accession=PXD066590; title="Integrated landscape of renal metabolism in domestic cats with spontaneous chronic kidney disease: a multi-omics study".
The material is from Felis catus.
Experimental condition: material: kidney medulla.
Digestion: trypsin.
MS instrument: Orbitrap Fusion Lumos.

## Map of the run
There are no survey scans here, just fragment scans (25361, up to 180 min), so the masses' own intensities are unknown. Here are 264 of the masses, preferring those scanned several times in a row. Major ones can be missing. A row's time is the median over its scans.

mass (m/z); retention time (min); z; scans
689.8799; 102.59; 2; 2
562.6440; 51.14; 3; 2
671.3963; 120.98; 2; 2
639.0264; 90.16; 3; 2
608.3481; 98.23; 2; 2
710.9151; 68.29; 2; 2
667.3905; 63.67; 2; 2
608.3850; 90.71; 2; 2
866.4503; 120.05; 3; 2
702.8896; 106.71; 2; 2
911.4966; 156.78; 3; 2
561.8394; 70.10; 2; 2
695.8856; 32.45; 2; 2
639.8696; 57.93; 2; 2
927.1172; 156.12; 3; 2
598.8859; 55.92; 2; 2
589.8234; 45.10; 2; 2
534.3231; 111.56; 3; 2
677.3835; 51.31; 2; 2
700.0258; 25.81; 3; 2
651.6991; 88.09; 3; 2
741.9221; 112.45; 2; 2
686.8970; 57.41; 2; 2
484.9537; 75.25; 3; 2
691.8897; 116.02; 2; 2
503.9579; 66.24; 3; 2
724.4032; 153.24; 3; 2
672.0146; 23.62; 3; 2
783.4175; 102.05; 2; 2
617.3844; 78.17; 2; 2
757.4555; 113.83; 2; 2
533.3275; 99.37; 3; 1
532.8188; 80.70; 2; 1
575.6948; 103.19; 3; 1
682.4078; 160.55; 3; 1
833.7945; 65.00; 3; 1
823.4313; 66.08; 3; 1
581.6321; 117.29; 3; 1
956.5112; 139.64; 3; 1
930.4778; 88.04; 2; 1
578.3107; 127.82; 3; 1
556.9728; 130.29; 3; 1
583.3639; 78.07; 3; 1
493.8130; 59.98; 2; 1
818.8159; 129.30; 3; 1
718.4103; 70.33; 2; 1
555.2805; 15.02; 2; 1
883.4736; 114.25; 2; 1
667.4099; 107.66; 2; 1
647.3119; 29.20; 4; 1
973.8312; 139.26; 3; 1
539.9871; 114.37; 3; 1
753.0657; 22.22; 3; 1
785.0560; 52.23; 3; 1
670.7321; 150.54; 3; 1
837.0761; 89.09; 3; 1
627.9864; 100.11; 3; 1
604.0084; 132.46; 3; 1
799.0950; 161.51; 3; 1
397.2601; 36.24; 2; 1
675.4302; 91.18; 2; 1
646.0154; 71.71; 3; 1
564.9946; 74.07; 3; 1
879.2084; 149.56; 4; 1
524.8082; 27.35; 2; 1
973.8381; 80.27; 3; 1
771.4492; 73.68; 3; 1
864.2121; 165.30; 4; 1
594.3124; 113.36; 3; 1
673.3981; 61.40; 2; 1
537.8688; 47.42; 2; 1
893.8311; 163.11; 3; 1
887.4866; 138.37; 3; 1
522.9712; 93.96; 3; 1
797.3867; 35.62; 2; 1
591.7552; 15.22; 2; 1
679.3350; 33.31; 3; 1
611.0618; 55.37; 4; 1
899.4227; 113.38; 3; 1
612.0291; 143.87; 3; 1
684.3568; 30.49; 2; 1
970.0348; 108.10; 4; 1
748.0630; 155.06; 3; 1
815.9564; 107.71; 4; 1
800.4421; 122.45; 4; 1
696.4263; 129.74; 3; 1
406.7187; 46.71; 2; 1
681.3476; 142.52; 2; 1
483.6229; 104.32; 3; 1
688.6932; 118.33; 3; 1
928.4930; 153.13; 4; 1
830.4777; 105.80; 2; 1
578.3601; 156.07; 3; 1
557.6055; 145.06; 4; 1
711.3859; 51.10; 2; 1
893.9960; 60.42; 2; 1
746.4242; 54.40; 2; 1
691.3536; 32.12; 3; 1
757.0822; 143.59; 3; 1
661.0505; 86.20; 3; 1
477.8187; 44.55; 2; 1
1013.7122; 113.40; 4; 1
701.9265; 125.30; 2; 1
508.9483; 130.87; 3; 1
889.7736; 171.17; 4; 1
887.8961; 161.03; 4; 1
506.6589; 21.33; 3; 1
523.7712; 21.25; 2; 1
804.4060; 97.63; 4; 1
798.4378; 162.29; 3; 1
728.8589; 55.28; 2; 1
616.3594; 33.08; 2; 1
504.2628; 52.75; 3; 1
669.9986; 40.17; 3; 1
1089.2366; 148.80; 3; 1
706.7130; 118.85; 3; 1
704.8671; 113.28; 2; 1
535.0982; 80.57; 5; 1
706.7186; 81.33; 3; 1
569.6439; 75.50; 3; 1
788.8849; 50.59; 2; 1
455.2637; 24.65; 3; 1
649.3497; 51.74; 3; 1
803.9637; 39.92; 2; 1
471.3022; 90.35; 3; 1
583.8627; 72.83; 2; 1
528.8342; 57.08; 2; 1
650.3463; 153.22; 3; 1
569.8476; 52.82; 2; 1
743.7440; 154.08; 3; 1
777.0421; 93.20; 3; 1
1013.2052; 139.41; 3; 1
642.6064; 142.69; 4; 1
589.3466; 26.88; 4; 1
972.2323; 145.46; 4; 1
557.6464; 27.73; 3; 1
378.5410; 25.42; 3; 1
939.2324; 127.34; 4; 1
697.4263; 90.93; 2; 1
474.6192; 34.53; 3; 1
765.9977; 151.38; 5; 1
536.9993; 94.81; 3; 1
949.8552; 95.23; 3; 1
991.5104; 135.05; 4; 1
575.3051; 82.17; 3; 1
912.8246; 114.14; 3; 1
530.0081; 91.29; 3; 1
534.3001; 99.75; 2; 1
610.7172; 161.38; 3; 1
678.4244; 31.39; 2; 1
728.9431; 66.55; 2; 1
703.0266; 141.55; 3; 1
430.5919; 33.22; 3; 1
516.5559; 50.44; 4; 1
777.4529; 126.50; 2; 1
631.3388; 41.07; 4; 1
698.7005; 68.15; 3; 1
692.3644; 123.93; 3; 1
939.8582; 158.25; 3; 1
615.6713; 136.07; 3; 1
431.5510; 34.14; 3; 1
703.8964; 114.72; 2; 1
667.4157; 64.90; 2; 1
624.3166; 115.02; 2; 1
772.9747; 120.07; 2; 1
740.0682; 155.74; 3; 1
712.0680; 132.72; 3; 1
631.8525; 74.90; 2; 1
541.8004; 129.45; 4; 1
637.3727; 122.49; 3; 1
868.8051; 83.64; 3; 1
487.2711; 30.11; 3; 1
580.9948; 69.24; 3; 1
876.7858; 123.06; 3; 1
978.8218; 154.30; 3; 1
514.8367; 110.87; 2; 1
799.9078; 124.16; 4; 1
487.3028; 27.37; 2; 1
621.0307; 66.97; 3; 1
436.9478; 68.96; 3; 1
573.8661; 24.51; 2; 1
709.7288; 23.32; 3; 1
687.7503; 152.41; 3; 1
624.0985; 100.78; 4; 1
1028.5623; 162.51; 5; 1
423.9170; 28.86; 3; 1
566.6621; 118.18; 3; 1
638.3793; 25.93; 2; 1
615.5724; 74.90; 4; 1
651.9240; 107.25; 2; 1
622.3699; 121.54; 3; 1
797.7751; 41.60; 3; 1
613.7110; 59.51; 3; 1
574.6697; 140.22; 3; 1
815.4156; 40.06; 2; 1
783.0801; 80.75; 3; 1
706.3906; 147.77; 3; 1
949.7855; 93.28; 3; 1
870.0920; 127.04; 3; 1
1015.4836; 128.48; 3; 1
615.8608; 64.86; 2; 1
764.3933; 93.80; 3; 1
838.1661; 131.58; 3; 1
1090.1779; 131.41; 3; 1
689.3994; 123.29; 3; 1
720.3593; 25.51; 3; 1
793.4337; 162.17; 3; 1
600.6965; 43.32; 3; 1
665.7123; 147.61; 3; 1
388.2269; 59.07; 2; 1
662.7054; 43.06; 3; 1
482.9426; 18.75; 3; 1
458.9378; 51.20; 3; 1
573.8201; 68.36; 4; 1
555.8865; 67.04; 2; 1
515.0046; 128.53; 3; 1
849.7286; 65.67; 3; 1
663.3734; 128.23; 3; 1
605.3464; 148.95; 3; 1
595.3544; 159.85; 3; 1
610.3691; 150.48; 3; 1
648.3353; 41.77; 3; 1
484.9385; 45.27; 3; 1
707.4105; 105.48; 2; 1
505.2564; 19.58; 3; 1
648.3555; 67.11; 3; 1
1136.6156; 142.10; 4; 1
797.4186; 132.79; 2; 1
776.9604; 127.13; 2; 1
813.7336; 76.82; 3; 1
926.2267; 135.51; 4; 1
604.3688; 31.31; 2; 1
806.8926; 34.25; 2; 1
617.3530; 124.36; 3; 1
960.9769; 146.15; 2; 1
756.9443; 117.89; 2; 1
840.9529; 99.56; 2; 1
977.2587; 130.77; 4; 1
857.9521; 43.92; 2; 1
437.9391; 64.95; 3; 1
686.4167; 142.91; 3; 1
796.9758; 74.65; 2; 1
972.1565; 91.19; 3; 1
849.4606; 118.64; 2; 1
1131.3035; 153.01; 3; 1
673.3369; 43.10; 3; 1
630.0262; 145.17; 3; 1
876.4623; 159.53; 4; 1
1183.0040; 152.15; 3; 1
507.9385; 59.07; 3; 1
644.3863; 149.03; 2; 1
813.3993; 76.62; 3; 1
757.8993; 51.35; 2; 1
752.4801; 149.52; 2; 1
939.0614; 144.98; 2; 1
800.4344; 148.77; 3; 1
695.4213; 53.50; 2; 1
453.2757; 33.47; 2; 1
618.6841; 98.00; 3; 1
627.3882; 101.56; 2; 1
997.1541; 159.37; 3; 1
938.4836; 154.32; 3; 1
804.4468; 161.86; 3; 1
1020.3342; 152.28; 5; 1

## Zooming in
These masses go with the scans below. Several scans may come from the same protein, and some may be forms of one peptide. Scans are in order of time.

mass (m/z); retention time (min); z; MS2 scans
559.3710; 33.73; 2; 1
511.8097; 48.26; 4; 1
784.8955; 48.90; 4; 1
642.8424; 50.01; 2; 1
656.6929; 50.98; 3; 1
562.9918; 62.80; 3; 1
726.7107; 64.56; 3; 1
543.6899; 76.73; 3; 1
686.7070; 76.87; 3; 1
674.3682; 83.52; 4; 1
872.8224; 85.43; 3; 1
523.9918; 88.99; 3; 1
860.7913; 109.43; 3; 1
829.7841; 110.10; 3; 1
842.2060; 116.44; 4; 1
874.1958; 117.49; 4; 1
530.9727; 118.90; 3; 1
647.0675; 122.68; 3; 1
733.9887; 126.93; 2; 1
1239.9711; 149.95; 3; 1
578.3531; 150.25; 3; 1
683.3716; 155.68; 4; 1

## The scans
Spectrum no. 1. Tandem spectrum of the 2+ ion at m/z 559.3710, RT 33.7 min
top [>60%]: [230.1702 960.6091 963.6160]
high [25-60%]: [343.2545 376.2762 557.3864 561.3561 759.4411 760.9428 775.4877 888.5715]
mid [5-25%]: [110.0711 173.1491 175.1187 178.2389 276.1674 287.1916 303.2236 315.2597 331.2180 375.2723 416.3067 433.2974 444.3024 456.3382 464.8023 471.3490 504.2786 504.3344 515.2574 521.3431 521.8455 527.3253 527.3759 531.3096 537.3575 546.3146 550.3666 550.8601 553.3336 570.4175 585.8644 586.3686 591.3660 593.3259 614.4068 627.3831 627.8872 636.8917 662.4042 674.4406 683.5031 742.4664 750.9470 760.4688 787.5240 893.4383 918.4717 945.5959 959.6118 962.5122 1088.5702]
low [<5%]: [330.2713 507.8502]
Interpretation: (+229.16)-TLGLAGK(+229.16)
Estimated probability: 35%
Competing matches: (+229.16)-TLLGAGK(+229.16) 5%
The peaks leave doubt about the order of one residue pair.
From: G-protein coupled receptors family 3 profile domain-containing protein (GPR158, A0ABI7YDC2), if the peptide is right
Fragment annotation under the best match:
* 230.1702 = tag ion
* 303.2236 = a(1)
* 331.2180 = b(1)
* 376.2762 = y(1)
* 416.3067 = a(2)
* 433.2974 = y(2)
* 444.3024 = b(2)
* 504.3344 = y(3)
* 550.3666 = prec-H2O++
* 550.8601 = prec-NH3++
* 614.4068 = b(4)
* 674.4406 = y(5)
* 742.4664 = b(6)
* 787.5240 = y(6)

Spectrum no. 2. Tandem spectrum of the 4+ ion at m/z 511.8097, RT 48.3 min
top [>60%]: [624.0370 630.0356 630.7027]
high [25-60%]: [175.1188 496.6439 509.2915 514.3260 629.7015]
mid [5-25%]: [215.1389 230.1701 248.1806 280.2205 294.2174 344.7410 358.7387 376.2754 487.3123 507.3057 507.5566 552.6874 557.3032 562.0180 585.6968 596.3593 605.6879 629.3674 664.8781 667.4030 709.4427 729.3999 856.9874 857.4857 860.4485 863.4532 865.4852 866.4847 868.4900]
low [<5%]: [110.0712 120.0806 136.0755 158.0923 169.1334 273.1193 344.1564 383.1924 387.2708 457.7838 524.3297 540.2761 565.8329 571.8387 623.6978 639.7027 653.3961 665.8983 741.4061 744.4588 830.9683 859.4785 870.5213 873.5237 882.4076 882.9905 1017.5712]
Interpretation: (+229.16)-K(+229.16)EWDLK(+229.16)PVADR
Estimated probability: 99%
From: Multifunctional fusion protein (ALDH4A1, A0ABI7YPM2)
Fragment annotation:
* 158.0923 = y(1)-NH3
* 175.1188 = y(1)
* 230.1701 = tag ion
* 273.1193 = y(2)-NH3
* 294.2174 = b(1)++
* 344.1564 = y(3)-NH3
* 358.7387 = b(2)++
* 383.1924 = int(PVAD)
* 457.7838 = y(6)++
* 496.6439 = b(6)+++
* 507.3057 = prec-H2O++++
* 507.5566 = prec-NH3++++
* 509.2915 = b(4)++
* 514.3260 = y(7)++
* 540.2761 = y(5)-NH3
* 557.3032 = y(5)
* 562.0180 = b(8)+++
* 565.8329 = b(5)++
* 571.8387 = y(8)++
* 585.6968 = b(9)+++
* 624.0370 = b(10)+++
* 664.8781 = y(9)++
* 729.3999 = y(10)++
* 744.4588 = b(6)++
* 1017.5712 = b(4)

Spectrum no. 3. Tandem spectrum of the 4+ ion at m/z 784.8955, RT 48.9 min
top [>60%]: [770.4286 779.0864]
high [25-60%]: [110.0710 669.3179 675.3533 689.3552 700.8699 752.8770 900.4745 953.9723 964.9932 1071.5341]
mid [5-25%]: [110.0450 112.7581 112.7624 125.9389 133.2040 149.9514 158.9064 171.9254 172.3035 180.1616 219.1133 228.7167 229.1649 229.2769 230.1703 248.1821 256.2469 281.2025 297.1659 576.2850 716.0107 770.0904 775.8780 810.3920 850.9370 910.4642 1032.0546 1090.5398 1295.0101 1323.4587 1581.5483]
Interpretation: (+229.16)-GSDSVPGQNHEVNSVFTPSSEPLRPGGR
Estimated probability: 90%
From: Phosphoribosyltransferase domain-containing protein (UPRT, A0ABI7VSL5)
Fragment annotation:
* 110.0710 = imm(H)
* 230.1703 = tag ion
* 576.2850 = b(4)
* 669.3179 = b(11)++
* 675.3533 = b(5)
* 689.3552 = y(19)+++
* 700.8699 = y(13)++
* 775.8780 = b(13)++
* 810.3920 = b(14)-H2O++
* 850.9370 = y(16)++
* 900.4745 = y(17)++
* 964.9932 = y(18)++
* 1071.5341 = b(9)
* 1090.5398 = y(20)++

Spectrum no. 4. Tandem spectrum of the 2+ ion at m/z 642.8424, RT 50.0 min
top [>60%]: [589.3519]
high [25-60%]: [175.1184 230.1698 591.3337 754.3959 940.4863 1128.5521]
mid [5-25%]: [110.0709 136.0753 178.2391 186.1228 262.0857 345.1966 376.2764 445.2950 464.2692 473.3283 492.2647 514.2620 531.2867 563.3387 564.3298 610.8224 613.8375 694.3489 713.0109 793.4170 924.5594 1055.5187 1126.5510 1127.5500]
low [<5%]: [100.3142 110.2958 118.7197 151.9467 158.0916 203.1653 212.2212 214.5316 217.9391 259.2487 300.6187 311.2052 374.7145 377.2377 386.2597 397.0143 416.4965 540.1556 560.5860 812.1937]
Interpretation: (+229.16)-DFVYPTSAR
Estimated probability: 99%
From: Sorbin and SH3 domain containing 3 (SORBS3, A0ABI8A3M1)
Fragment annotation:
* 136.0753 = imm(Y)
* 158.0916 = y(1)-NH3
* 175.1184 = y(1)
* 230.1698 = tag ion
* 345.1966 = b(1)
* 464.2692 = a(2)
* 492.2647 = b(2)
* 514.2620 = y(5)-NH3
* 531.2867 = y(5)
* 563.3387 = a(3)
* 591.3337 = b(3)
* 694.3489 = y(6)
* 754.3959 = b(4)
* 793.4170 = y(7)
* 940.4863 = y(8)

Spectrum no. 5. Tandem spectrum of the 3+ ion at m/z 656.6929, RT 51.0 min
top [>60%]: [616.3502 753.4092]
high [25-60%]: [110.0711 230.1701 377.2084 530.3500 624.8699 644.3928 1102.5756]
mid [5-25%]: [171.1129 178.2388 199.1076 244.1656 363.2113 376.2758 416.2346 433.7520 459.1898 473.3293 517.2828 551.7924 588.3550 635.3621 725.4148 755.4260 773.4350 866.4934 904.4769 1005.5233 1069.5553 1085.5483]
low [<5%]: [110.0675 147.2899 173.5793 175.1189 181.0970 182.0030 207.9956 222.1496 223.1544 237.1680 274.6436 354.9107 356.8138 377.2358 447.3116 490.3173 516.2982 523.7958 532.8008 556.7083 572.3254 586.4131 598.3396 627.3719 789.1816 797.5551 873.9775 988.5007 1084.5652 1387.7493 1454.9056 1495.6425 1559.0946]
Interpretation: (+229.16)-GETVHIPTMENGPK(+229.16)
Estimated probability: 99%
From: Branched-chain-amino-acid aminotransferase (BCAT1, A0ABI7XPE7)
Fragment annotation:
* 110.0711 = imm(H)
* 171.1129 = int(PT-CO)
* 181.0970 = int(PT-H2O)
* 199.1076 = int(PT)
* 230.1701 = tag ion
* 237.1680 = y(2)++
* 376.2758 = y(1)
* 377.2084 = b(5)++
* 416.2346 = b(2)
* 433.7520 = b(6)++
* 459.1898 = int(PTME)
* 473.3293 = y(2)
* 517.2828 = b(3)
* 523.7958 = b(8)-H2O++
* 530.3500 = y(3)
* 532.8008 = b(8)++
* 551.7924 = y(8)++
* 588.3550 = a(4)
* 598.3396 = b(4)-H2O
* 616.3502 = b(4)
* 627.3719 = y(4)-NH3
* 644.3928 = y(4)
* 725.4148 = a(5)
* 753.4092 = b(5)
* 755.4260 = y(5)-H2O
* 773.4350 = y(5)
* 866.4934 = b(6)
* 904.4769 = y(6)
* 988.5007 = y(7)-NH3
* 1005.5233 = y(7)
* 1084.5652 = y(8)-H2O
* 1085.5483 = y(8)-NH3
* 1102.5756 = y(8)

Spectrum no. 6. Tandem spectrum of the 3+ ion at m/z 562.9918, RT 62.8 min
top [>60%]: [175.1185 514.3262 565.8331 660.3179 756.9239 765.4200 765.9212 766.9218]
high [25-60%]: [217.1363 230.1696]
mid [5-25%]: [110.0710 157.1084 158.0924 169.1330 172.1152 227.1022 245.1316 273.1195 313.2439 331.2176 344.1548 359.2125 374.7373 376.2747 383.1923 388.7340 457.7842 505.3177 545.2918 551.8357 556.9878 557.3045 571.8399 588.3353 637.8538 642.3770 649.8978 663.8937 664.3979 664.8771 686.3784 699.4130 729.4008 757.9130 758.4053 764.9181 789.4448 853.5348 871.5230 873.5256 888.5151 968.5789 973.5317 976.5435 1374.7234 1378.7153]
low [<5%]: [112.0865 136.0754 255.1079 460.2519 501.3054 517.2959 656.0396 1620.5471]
Against scan 2, the neutral mass is about 357.26 Da lighter. Shared peaks include scan 2's y(1), y(5), y(6)++, y(7)++, y(8)++ and y(9)++. Shifted by that mass, divided by the ion's charge: scan 2's b(4) to 660.3179 (b(3) here), b(6)++ to 565.8331 (b(5)++ here).
Interpretation: (+229.16)-EWDLK(+229.16)PVADR
Estimated probability: 99%
From: Multifunctional fusion protein (ALDH4A1, A0ABI7YPM2)
Fragment annotation:
* 112.0865 = imm(R-NH3)
* 157.1084 = y(1)-H2O
* 158.0924 = y(1)-NH3
* 175.1185 = y(1)
* 230.1696 = tag ion
* 273.1195 = y(2)-NH3
* 331.2176 = a(1)
* 344.1548 = y(3)-NH3
* 359.2125 = b(1)
* 383.1923 = int(PVAD)
* 457.7842 = y(6)++
* 460.2519 = y(4)
* 505.3177 = y(7)-H2O++
* 514.3262 = y(7)++
* 517.2959 = a(2)
* 545.2918 = b(2)
* 556.9878 = prec-H2O+++
* 557.3045 = y(5)
* 565.8331 = b(5)++
* 571.8399 = y(8)++
* 660.3179 = b(3)
* 663.8937 = b(7)++
* 664.3979 = b(7)++ 13C
* 664.8771 = y(9)++
* 699.4130 = b(8)++
* 756.9239 = b(9)++

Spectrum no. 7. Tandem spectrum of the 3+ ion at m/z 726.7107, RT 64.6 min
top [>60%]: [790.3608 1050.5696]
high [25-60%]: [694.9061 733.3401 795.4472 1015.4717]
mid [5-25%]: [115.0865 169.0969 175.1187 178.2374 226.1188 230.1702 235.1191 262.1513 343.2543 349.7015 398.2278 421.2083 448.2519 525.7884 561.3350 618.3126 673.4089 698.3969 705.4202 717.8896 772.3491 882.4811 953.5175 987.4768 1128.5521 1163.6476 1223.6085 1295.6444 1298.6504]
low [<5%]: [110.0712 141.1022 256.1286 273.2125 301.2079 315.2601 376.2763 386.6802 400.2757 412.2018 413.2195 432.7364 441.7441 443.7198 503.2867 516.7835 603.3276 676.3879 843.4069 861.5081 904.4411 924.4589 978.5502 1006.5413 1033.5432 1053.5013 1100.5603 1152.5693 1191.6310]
Interpretation: (+229.16)-IC(+57.02)DDGPQLPASPHLTTAR
Estimated probability: 99%
From: Sorbin and SH3 domain containing 3 (SORBS3, A0ABI8A3M1)
Fragment annotation:
* 110.0712 = imm(H)
* 141.1022 = int(PA-CO)
* 169.0969 = int(PA)
* 175.1187 = y(1)
* 226.1188 = int(PQ)
* 230.1702 = tag ion
* 235.1191 = int(PH)
* 256.1286 = int(PAS)
* 315.2601 = a(1)
* 343.2543 = b(1)
* 349.7015 = y(6)++
* 398.2278 = y(7)++
* 432.7364 = y(8)-H2O++
* 441.7441 = y(8)++
* 448.2519 = y(4)
* 503.2867 = b(2)
* 516.7835 = y(10)-H2O++
* 525.7884 = y(10)++
* 561.3350 = y(5)
* 603.3276 = int(PASPHL)
* 618.3126 = b(3)
* 698.3969 = y(6)
* 733.3401 = b(4)
* 772.3491 = b(5)-H2O
* 790.3608 = b(5)
* 795.4472 = y(7)
* 882.4811 = y(8)
* 953.5175 = y(9)
* 987.4768 = a(7)
* 1015.4717 = b(7)
* 1033.5432 = y(10)-NH3
* 1050.5696 = y(10)
* 1100.5603 = a(8)
* 1128.5521 = b(8)
* 1163.6476 = y(11)

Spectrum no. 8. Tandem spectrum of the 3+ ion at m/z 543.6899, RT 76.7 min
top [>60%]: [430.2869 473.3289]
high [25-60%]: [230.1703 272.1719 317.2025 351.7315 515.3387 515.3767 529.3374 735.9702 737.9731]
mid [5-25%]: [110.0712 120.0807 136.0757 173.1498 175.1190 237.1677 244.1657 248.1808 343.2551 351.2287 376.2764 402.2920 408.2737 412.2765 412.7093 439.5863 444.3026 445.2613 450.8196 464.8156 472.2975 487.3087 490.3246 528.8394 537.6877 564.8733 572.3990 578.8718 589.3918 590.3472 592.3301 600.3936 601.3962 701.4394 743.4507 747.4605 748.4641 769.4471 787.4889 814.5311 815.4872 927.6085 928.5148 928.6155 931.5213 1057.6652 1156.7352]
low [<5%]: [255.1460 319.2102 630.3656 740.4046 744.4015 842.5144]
Interpretation: (+229.16)-K(+229.16)DLLEVPK(+229.16)
Estimated probability: 99%
From: WH2 domain-containing protein (LMOD1, A0ABI7W838)
Fragment annotation:
* 230.1703 = tag ion
* 237.1677 = y(2)++
* 351.7315 = b(2)++
* 376.2764 = y(1)
* 408.2737 = b(3)++
* 464.8156 = b(4)++
* 473.3289 = y(2)
* 529.3374 = b(5)++
* 537.6877 = prec-H2O+++
* 572.3990 = y(3)
* 578.8718 = b(6)++
* 701.4394 = y(4)
* 814.5311 = y(5)
* 927.6085 = y(6)
* 928.6155 = b(4)
* 1057.6652 = b(5)
* 1156.7352 = b(6)

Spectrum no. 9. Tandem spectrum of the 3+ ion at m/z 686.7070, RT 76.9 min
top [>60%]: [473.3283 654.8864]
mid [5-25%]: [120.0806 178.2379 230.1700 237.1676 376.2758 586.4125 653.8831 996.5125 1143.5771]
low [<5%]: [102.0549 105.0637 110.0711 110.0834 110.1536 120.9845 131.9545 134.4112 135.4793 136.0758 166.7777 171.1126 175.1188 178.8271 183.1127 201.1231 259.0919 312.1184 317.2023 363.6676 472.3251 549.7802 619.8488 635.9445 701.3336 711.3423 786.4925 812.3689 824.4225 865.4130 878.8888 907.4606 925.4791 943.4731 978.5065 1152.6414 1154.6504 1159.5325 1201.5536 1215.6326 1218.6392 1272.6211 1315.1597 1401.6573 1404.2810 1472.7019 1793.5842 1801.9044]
Interpretation: ISASSQHLTAFEEAIPK(+229.16)
Estimated probability: 99%
From: Aspartyl aminopeptidase (DNPEP, A0ABI7XXC0)
Fragment annotation:
* 102.0549 = imm(E)
* 110.0711 = imm(H)
* 120.0806 = imm(F)
* 183.1127 = b(2)-H2O
* 201.1231 = b(2)
* 230.1700 = tag ion
* 237.1676 = y(2)++
* 259.0919 = int(EE)
* 376.2758 = y(1)
* 473.3283 = y(2)
* 586.4125 = y(3)
* 701.3336 = b(13)++
* 711.3423 = b(7)
* 786.4925 = y(5)
* 824.4225 = b(8)
* 907.4606 = b(9)-H2O
* 925.4791 = b(9)
* 978.5065 = b(10)-H2O
* 996.5125 = b(10)
* 1143.5771 = b(11)
* 1272.6211 = b(12)
* 1401.6573 = b(13)
* 1472.7019 = b(14)

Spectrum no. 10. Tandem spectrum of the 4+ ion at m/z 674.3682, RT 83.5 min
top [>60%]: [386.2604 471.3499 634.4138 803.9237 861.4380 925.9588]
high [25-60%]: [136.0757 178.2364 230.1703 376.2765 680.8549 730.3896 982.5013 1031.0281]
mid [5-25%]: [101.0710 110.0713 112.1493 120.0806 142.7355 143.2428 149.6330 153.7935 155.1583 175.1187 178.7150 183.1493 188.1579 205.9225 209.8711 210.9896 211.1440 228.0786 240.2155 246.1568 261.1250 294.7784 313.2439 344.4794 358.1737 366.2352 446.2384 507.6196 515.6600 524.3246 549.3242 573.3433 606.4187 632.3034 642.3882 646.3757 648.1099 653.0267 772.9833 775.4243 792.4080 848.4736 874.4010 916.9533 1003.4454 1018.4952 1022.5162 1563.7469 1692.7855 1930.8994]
Interpretation: LK(+229.16)YPLEDFVK(+229.16)ENQQEEAR
Estimated probability: 99%
From: 4-aminobutyrate aminotransferase, mitochondrial (ABAT, A0ABI7WQ92)
Fragment annotation:
* 101.0710 = imm(Q)
* 120.0806 = imm(F)
* 136.0757 = imm(Y)
* 175.1187 = y(1)
* 183.1493 = int(PL-CO)
* 211.1440 = int(PL)
* 230.1703 = tag ion
* 246.1568 = y(2)
* 261.1250 = int(YP)
* 358.1737 = y(3)-NH3
* 366.2352 = b(4)++
* 471.3499 = b(2)
* 606.4187 = a(3)
* 632.3034 = y(5)
* 634.4138 = b(3)
* 680.8549 = y(9)++
* 730.3896 = y(10)++
* 803.9237 = y(11)++
* 861.4380 = y(12)++
* 874.4010 = y(7)
* 916.9533 = y(13)-H2O++
* 925.9588 = y(13)++
* 982.5013 = y(14)++
* 1003.4454 = y(8)
* 1022.5162 = y(15)-NH3++
* 1031.0281 = y(15)++

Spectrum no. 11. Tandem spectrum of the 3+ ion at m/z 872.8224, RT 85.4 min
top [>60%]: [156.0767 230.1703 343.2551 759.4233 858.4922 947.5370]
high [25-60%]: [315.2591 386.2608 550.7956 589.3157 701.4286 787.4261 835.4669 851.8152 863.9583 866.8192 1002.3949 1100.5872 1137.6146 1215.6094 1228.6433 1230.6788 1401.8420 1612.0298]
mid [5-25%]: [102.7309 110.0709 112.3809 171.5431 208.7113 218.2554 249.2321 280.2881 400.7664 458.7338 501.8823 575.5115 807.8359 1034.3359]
Interpretation: (+229.16)-LPSMEEAEVPK(+229.16)PQTSASK(+229.16)
Estimated probability: 60%
From: Ladinin 1 (LAD1, A0ABI7W7V4), if the peptide is right
Fragment annotation:
* 230.1703 = tag ion
* 315.2591 = a(1)
* 343.2551 = b(1)
* 701.4286 = y(9)++
* 759.4233 = a(5)
* 787.4261 = b(5)
* 835.4669 = b(11)++
* 866.8192 = prec-H2O+++
* 947.5370 = y(7)
* 1137.6146 = y(17)++
* 1215.6094 = b(9)
* 1401.8420 = y(9)

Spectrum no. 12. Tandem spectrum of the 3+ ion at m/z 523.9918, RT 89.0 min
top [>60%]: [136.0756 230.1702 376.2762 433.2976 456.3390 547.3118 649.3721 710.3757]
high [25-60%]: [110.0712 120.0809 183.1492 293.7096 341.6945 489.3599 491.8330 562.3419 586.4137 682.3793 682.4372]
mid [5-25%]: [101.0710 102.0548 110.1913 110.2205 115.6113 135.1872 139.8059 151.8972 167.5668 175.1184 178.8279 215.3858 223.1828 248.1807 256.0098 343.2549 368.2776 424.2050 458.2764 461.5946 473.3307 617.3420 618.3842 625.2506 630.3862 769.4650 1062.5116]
Interpretation: (+229.16)-LLPESSQPLK(+229.16)
Estimated probability: 99%
From: Thioredoxin domain-containing protein (TMX1, A0ABI7WIG3)
Fragment annotation:
* 101.0710 = imm(Q)
* 102.0548 = imm(E)
* 230.1702 = tag ion
* 293.7096 = y(3)++
* 343.2549 = b(1)
* 376.2762 = y(1)
* 456.3390 = b(2)
* 489.3599 = y(2)
* 586.4137 = y(3)
* 682.4372 = b(4)
* 769.4650 = b(5)

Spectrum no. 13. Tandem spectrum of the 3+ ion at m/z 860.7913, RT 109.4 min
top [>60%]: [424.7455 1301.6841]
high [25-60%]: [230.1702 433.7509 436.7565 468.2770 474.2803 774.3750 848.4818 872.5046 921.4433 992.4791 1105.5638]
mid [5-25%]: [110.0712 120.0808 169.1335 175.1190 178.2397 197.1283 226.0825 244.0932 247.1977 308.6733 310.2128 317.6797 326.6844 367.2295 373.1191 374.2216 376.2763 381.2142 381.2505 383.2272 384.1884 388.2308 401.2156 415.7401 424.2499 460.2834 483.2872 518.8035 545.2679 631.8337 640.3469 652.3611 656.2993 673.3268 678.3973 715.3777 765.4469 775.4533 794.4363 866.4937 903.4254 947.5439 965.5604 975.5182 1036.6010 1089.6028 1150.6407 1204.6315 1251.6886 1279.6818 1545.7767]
Interpretation: (+229.16)-HTPSLTVANEPVLAFTQGSPER
Estimated probability: 99%
From: Multifunctional fusion protein (ALDH4A1, A0ABI7YPM2)
Fragment annotation:
* 110.0712 = imm(H)
* 120.0808 = imm(F)
* 169.1335 = int(PV-CO)
* 175.1190 = y(1)
* 197.1283 = int(PV)
* 226.0825 = int(NE-H2O)
* 230.1702 = tag ion
* 244.0932 = int(NE)
* 310.2128 = int(PVL)
* 317.6797 = b(4)-H2O++
* 326.6844 = b(4)++
* 367.2295 = b(1)
* 374.2216 = b(5)-H2O++
* 381.2505 = int(PVLA)
* 383.2272 = b(5)++
* 384.1884 = y(3)-NH3
* 401.2156 = y(3)
* 424.7455 = b(6)-H2O++
* 433.7509 = b(6)++
* 468.2770 = b(2)
* 474.2803 = b(7)-H2O++
* 483.2872 = b(7)++
* 518.8035 = b(8)++
* 545.2679 = y(5)
* 631.8337 = b(10)-NH3++
* 640.3469 = b(10)++
* 652.3611 = b(4)
* 656.2993 = y(6)-NH3
* 673.3268 = y(6)
* 765.4469 = b(5)
* 774.3750 = y(7)
* 848.4818 = b(6)-H2O
* 866.4937 = b(6)
* 903.4254 = y(8)-H2O
* 921.4433 = y(8)
* 947.5439 = b(7)-H2O
* 965.5604 = b(7)
* 992.4791 = y(9)
* 1036.6010 = b(8)
* 1105.5638 = y(10)
* 1150.6407 = b(9)
* 1204.6315 = y(11)
* 1251.6886 = a(10)
* 1279.6818 = b(10)
* 1301.6841 = y(12)

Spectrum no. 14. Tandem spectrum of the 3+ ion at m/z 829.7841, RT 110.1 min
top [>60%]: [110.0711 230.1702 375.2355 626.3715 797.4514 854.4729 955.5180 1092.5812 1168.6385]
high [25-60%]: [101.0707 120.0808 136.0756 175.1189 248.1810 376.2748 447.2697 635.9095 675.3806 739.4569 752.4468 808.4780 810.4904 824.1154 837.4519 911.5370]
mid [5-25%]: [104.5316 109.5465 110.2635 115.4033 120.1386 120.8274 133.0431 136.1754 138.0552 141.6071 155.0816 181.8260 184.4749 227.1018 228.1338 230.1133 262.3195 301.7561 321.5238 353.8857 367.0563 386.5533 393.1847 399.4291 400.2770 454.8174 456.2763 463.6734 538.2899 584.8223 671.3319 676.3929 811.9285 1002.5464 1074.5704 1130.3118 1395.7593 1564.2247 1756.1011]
Interpretation: (+229.16)-LGPEIATQEVQHTGPPLDSLR
Estimated probability: 99%
From: Serpin domain-containing protein (SERPINA3, A0ABI7Y170)
Fragment annotation:
* 101.0707 = imm(Q)
* 110.0711 = imm(H)
* 155.0816 = int(GP)
* 175.1189 = y(1)
* 227.1018 = int(PE)
* 228.1338 = int(VQ)
* 230.1133 = int(TQ)
* 230.1702 = tag ion
* 375.2355 = y(3)
* 393.1847 = int(HTGP)
* 400.2770 = b(2)
* 626.3715 = b(4)
* 739.4569 = b(5)
* 797.4514 = y(7)
* 810.4904 = b(6)
* 824.1154 = prec-NH3+++
* 837.4519 = y(8)-NH3
* 854.4729 = y(8)
* 911.5370 = b(7)
* 955.5180 = y(9)
* 1074.5704 = y(10)-H2O
* 1092.5812 = y(10)
* 1168.6385 = b(9)
* 1395.7593 = b(11)

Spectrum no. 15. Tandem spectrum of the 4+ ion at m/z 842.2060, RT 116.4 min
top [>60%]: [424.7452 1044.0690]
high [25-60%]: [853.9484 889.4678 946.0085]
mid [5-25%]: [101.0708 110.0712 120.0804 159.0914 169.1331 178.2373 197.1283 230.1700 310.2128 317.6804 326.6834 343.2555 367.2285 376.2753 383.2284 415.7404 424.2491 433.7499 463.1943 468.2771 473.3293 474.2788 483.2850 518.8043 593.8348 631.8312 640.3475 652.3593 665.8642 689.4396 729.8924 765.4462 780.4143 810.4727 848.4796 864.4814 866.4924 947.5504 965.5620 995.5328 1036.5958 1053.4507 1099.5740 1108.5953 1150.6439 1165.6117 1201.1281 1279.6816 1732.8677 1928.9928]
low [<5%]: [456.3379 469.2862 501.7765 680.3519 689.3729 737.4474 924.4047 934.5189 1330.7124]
Relative to scan 13, this peptide measures about 785.44 Da heavier. Recurring here: scan 13's b(6)++, b(7), b(7)++, b(8), b(8)++, b(9), b(10) and b(10)++. Shifted by that mass: scan 13's y(5) to 1330.7124 (y(10) here).
Interpretation: (+229.16)-HTPSLTVANEPVLAFTQGSPERDALEK(+229.16)
Estimated probability: 99%
From: Multifunctional fusion protein (ALDH4A1, A0ABI7YPM2)
Fragment annotation:
* 101.0708 = imm(Q)
* 110.0712 = imm(H)
* 120.0804 = imm(F)
* 169.1331 = int(PV-CO)
* 197.1283 = int(PV)
* 230.1700 = tag ion
* 310.2128 = int(PVL)
* 317.6804 = b(4)-H2O++
* 326.6834 = b(4)++
* 367.2285 = b(1)
* 376.2753 = y(1)
* 383.2284 = b(5)++
* 424.7452 = b(6)-H2O++
* 433.7499 = b(6)++
* 468.2771 = b(2)
* 474.2788 = b(7)-H2O++
* 483.2850 = b(7)++
* 518.8043 = b(8)++
* 593.8348 = y(8)++
* 631.8312 = b(10)-NH3++
* 640.3475 = b(10)++
* 652.3593 = b(4)
* 665.8642 = y(10)++
* 680.3519 = b(11)-NH3++
* 689.4396 = y(4)
* 729.8924 = y(11)++
* 737.4474 = a(5)
* 765.4462 = b(5)
* 780.4143 = y(12)++
* 848.4796 = b(6)-H2O
* 853.9484 = y(13)++
* 866.4924 = b(6)
* 889.4678 = y(14)++
* 946.0085 = y(15)++
* 947.5504 = b(7)-H2O
* 965.5620 = b(7)
* 995.5328 = y(16)++
* 1036.5958 = b(8)
* 1044.0690 = y(17)++
* 1099.5740 = y(18)-H2O++
* 1108.5953 = y(18)++
* 1150.6439 = b(9)
* 1165.6117 = y(19)++
* 1201.1281 = y(20)++
* 1279.6816 = b(10)
* 1330.7124 = y(10)

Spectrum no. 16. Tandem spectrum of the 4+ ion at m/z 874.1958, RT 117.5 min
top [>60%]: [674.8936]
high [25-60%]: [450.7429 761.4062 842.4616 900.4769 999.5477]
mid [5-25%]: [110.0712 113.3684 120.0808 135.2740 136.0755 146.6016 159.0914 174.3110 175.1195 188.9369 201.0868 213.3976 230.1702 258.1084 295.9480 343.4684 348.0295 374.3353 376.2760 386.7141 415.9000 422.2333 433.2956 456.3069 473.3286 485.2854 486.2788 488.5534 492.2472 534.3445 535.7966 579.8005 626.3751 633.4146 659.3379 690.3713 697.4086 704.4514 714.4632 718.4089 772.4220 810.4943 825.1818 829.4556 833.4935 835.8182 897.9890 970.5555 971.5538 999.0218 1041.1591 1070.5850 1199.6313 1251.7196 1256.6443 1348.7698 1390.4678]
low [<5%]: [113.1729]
Interpretation: (+229.16)-HYELAGVAEGWEEGTEASPPALHEAVTGK(+229.16)
Estimated probability: 99%
From: Huntingtin interacting protein 1 (HIP1, A0ABI7WAI4)
Fragment annotation:
* 110.0712 = imm(H)
* 136.0755 = imm(Y)
* 159.0914 = imm(W)
* 201.0868 = int(AE)
* 230.1702 = tag ion
* 258.1084 = int(AEG)
* 376.2760 = y(1)
* 386.7141 = b(4)++
* 422.2333 = b(5)++
* 433.2956 = y(2)
* 450.7429 = b(6)++
* 534.3445 = y(3)
* 535.7966 = b(8)++
* 626.3751 = y(10)++
* 633.4146 = y(4)
* 659.3379 = b(3)
* 674.8936 = y(11)++
* 704.4514 = y(5)
* 718.4089 = y(12)++
* 772.4220 = b(4)
* 833.4935 = y(6)
* 900.4769 = b(6)
* 970.5555 = y(7)
* 971.5538 = a(7)
* 999.5477 = b(7)
* 1070.5850 = b(8)
* 1199.6313 = b(9)
* 1251.7196 = y(10)
* 1256.6443 = b(10)
* 1348.7698 = y(11)

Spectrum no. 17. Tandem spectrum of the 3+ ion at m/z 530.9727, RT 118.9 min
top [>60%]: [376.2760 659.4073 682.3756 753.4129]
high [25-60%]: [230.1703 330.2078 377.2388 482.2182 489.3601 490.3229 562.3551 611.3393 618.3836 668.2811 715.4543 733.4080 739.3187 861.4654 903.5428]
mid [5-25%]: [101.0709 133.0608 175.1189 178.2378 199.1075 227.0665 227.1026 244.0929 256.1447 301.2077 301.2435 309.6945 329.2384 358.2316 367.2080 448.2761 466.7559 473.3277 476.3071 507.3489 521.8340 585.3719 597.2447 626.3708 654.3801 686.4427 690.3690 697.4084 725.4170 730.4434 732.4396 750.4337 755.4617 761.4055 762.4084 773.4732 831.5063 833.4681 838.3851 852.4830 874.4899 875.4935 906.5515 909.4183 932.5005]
Interpretation: (+229.16)-FLQDQAPWK(+229.16)
Estimated probability: 99%
From: NADH dehydrogenase [ubiquinone] 1 beta subcomplex subunit 6 (NDUFB6, A0ABI7X971)
Fragment annotation:
* 101.0709 = imm(Q)
* 230.1703 = tag ion
* 330.2078 = y(3)++
* 376.2760 = y(1)
* 377.2388 = b(1)
* 490.3229 = b(2)
* 562.3551 = y(2)
* 618.3836 = b(3)
* 659.4073 = y(3)
* 730.4434 = y(4)
* 733.4080 = b(4)
* 833.4681 = a(5)
* 861.4654 = b(5)
* 932.5005 = b(6)
Looks chimeric with: (+229.16)-M(+15.99)IAEALPELK(+229.16) (3+, m/z 530.32): y(2) 489.3601, b(4) 690.3690, y(4) 715.4543, b(5) 761.4055, b(6) 874.4899

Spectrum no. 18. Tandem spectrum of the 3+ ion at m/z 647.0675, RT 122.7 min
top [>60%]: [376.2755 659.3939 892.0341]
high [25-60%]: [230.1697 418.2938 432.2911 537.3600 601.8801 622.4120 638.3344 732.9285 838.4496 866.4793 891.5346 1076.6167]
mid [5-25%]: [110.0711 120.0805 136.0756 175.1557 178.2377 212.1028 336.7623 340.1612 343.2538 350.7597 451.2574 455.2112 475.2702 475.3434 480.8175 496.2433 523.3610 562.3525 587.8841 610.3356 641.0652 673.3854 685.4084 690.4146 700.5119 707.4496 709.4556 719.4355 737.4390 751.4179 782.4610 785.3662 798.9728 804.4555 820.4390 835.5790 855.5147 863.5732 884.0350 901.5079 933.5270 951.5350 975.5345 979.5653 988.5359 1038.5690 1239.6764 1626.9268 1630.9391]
Interpretation: (+229.16)-LK(+229.16)YPLEDFVK(+229.16)
Estimated probability: 99%
From: 4-aminobutyrate aminotransferase, mitochondrial (ABAT, A0ABI7WQ92)
Fragment annotation:
* 120.0805 = imm(F)
* 136.0756 = imm(Y)
* 230.1697 = tag ion
* 343.2538 = b(1)
* 350.7597 = b(2)++
* 376.2755 = y(1)
* 432.2911 = b(3)++
* 455.2112 = int(PLED)
* 475.3434 = y(2)
* 480.8175 = b(4)++
* 537.3600 = b(5)++
* 601.8801 = b(6)++
* 622.4120 = y(3)
* 641.0652 = prec-H2O+++
* 659.3939 = b(7)++
* 700.5119 = b(2)
* 732.9285 = b(8)++
* 737.4390 = y(4)
* 782.4610 = b(9)++
* 798.9728 = y(9)++
* 835.5790 = a(3)
* 863.5732 = b(3)
* 866.4793 = y(5)
* 979.5653 = y(6)
* 1076.6167 = y(7)
* 1239.6764 = y(8)

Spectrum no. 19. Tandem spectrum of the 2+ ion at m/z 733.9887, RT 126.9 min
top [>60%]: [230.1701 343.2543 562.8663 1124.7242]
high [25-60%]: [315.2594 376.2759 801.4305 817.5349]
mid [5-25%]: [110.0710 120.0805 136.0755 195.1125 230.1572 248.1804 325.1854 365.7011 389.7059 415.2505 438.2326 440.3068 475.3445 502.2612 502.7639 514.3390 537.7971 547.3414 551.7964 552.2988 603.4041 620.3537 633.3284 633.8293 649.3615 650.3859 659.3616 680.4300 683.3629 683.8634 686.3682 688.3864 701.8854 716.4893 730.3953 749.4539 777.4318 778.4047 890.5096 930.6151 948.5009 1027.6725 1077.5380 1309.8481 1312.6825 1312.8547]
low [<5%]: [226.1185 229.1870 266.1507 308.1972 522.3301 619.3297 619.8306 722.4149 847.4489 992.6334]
Interpretation: (+229.16)-LPPITLQVK(+229.16)
Estimated probability: 99%
From: Ladinin 1 (LAD1, A0ABI7W7V4)
Fragment annotation:
* 195.1125 = int(PP)
* 230.1701 = tag ion
* 308.1972 = int(PPI)
* 315.2594 = a(1)
* 343.2543 = b(1)
* 376.2759 = y(1)
* 440.3068 = b(2)
* 475.3445 = y(2)
* 514.3390 = y(7)++
* 522.3301 = int(PPITL)
* 562.8663 = y(8)++
* 603.4041 = y(3)
* 650.3859 = int(PPITLQ)
* 716.4893 = y(4)
* 817.5349 = y(5)
* 930.6151 = y(6)
* 992.6334 = b(7)
* 1027.6725 = y(7)
* 1124.7242 = y(8)

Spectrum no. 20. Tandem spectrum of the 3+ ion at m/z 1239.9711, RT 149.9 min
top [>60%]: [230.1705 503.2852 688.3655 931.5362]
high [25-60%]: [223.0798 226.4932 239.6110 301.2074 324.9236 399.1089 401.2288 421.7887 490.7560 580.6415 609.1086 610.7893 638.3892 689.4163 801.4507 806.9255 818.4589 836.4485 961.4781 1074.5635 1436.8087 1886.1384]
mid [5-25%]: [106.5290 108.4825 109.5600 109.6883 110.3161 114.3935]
Interpretation: (+229.16)-AAMANLC(+57.02)IGDVITAIDGENTSSLTHLEAQNK(+229.16) via the M+2 peak
Estimated probability: 70%
Competing matches: (+229.16)-AAMANLC(+57.02)IGDVITAIDGEN(+0.98)TSSLTHLEAQNK(+229.16) via the M+1 peak 20%
The 1 Da shift has two readings: isotope or deamidation.
From: PDZ and LIM domain 1 (PDLIM1, A0ABI7XWP8)
Fragment annotation under the best match:
* 230.1705 = tag ion
* 301.2074 = b(1)
* 503.2852 = b(3)
* 688.3655 = b(5)
* 689.4163 = y(4)
* 801.4507 = b(6)
* 818.4589 = y(5)
* 836.4485 = y(13)++
* 931.5362 = y(6)
* 961.4781 = b(7)
* 1074.5635 = b(8)

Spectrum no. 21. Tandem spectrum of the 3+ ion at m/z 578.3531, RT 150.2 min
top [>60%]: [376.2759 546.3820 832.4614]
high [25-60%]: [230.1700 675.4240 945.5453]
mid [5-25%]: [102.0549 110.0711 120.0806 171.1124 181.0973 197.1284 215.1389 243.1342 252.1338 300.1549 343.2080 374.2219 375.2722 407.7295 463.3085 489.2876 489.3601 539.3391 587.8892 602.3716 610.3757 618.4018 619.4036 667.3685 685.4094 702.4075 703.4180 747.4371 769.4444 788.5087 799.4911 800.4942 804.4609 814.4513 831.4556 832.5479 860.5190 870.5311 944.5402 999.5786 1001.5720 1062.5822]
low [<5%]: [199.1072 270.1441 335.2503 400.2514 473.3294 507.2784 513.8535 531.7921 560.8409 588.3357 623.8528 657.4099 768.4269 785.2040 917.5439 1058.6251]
Interpretation: (+229.16)-GTTLTEILEGLK(+229.16)
Estimated probability: 99%
From: Serpin domain-containing protein (SERPINA3, A0ABI7Y170)
Fragment annotation:
* 102.0549 = imm(E)
* 171.1124 = int(GL)
* 197.1284 = int(TL-H2O)
* 215.1389 = int(TL)
* 230.1700 = tag ion
* 243.1342 = int(EI)
* 300.1549 = int(LEG)
* 376.2759 = y(1)
* 489.2876 = b(3)
* 489.3601 = y(2)
* 546.3820 = y(3)
* 602.3716 = b(4)
* 657.4099 = y(4)-H2O
* 675.4240 = y(4)
* 685.4094 = b(5)-H2O
* 703.4180 = b(5)
* 788.5087 = y(5)
* 814.4513 = b(6)-H2O
* 832.4614 = b(6)
* 945.5453 = b(7)
* 1058.6251 = b(8)

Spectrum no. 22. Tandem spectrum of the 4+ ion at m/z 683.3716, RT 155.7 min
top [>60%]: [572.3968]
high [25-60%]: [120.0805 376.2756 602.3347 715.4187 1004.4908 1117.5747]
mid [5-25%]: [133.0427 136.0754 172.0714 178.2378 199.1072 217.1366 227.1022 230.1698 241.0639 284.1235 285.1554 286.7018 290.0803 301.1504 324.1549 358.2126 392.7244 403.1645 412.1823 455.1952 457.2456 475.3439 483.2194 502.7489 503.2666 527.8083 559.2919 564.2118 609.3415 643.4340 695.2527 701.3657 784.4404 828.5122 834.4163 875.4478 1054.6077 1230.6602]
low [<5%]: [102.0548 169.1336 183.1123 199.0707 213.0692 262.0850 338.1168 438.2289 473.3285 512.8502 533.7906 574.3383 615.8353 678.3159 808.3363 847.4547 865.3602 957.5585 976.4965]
Interpretation: unidentified

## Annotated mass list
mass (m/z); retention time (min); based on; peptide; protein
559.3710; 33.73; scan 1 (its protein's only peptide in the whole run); (+229.16)-TLGLAGK(+229.16) (only a guess); GPR158, if the peptide is right (rests on one peptide)
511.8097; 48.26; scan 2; (+229.16)-K(+229.16)EWDLK(+229.16)PVADR; ALDH4A1
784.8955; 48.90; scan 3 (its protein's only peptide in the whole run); (+229.16)-GSDSVPGQNHEVNSVFTPSSEPLRPGGR; UPRT (rests on one peptide)
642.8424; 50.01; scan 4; (+229.16)-DFVYPTSAR; SORBS3
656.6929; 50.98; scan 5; (+229.16)-GETVHIPTMENGPK(+229.16); BCAT1
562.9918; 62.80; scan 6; (+229.16)-EWDLK(+229.16)PVADR; ALDH4A1
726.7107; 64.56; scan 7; (+229.16)-IC(+57.02)DDGPQLPASPHLTTAR; SORBS3
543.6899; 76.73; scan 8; (+229.16)-K(+229.16)DLLEVPK(+229.16); LMOD1
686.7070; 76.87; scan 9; ISASSQHLTAFEEAIPK(+229.16); DNPEP
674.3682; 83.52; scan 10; LK(+229.16)YPLEDFVK(+229.16)ENQQEEAR; ABAT
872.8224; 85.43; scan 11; (+229.16)-LPSMEEAEVPK(+229.16)PQTSASK(+229.16) (uncertain); LAD1, if the peptide is right
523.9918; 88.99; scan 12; (+229.16)-LLPESSQPLK(+229.16); TMX1
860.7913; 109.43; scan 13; (+229.16)-HTPSLTVANEPVLAFTQGSPER; ALDH4A1
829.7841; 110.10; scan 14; (+229.16)-LGPEIATQEVQHTGPPLDSLR; SERPINA3
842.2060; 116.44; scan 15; (+229.16)-HTPSLTVANEPVLAFTQGSPERDALEK(+229.16); ALDH4A1
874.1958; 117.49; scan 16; (+229.16)-HYELAGVAEGWEEGTEASPPALHEAVTGK(+229.16); HIP1
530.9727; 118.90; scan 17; (+229.16)-FLQDQAPWK(+229.16); NDUFB6
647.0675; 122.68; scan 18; (+229.16)-LK(+229.16)YPLEDFVK(+229.16); ABAT
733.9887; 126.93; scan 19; (+229.16)-LPPITLQVK(+229.16); LAD1
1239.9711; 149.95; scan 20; (+229.16)-AAMANLC(+57.02)IGDVITAIDGENTSSLTHLEAQNK(+229.16) via the M+2 peak (uncertain); PDLIM1
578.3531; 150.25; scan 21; (+229.16)-GTTLTEILEGLK(+229.16); SERPINA3
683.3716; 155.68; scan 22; no label; -

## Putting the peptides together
- Scans 2, 6, 13 and 15: 4 peptides of Multifunctional fusion protein (ALDH4A1, A0ABI7YPM2). These scans cover residues 26-52 and 114-124 of its 607 residues.
- Scans 4 and 7: 2 peptides of Sorbin and SH3 domain containing 3 (SORBS3, A0ABI8A3M1). These scans cover residues 465-473 and 630-647 of its 778 residues.
- Scans 10 and 18: 2 peptides of 4-aminobutyrate aminotransferase, mitochondrial (ABAT, A0ABI7WQ92). These scans cover residues 251-268 of its 500 residues.
- Scans 14 and 21: 2 peptides of Serpin domain-containing protein (SERPINA3, A0ABI7Y170). These scans cover residues 58-78 and 123-134 of its 453 residues.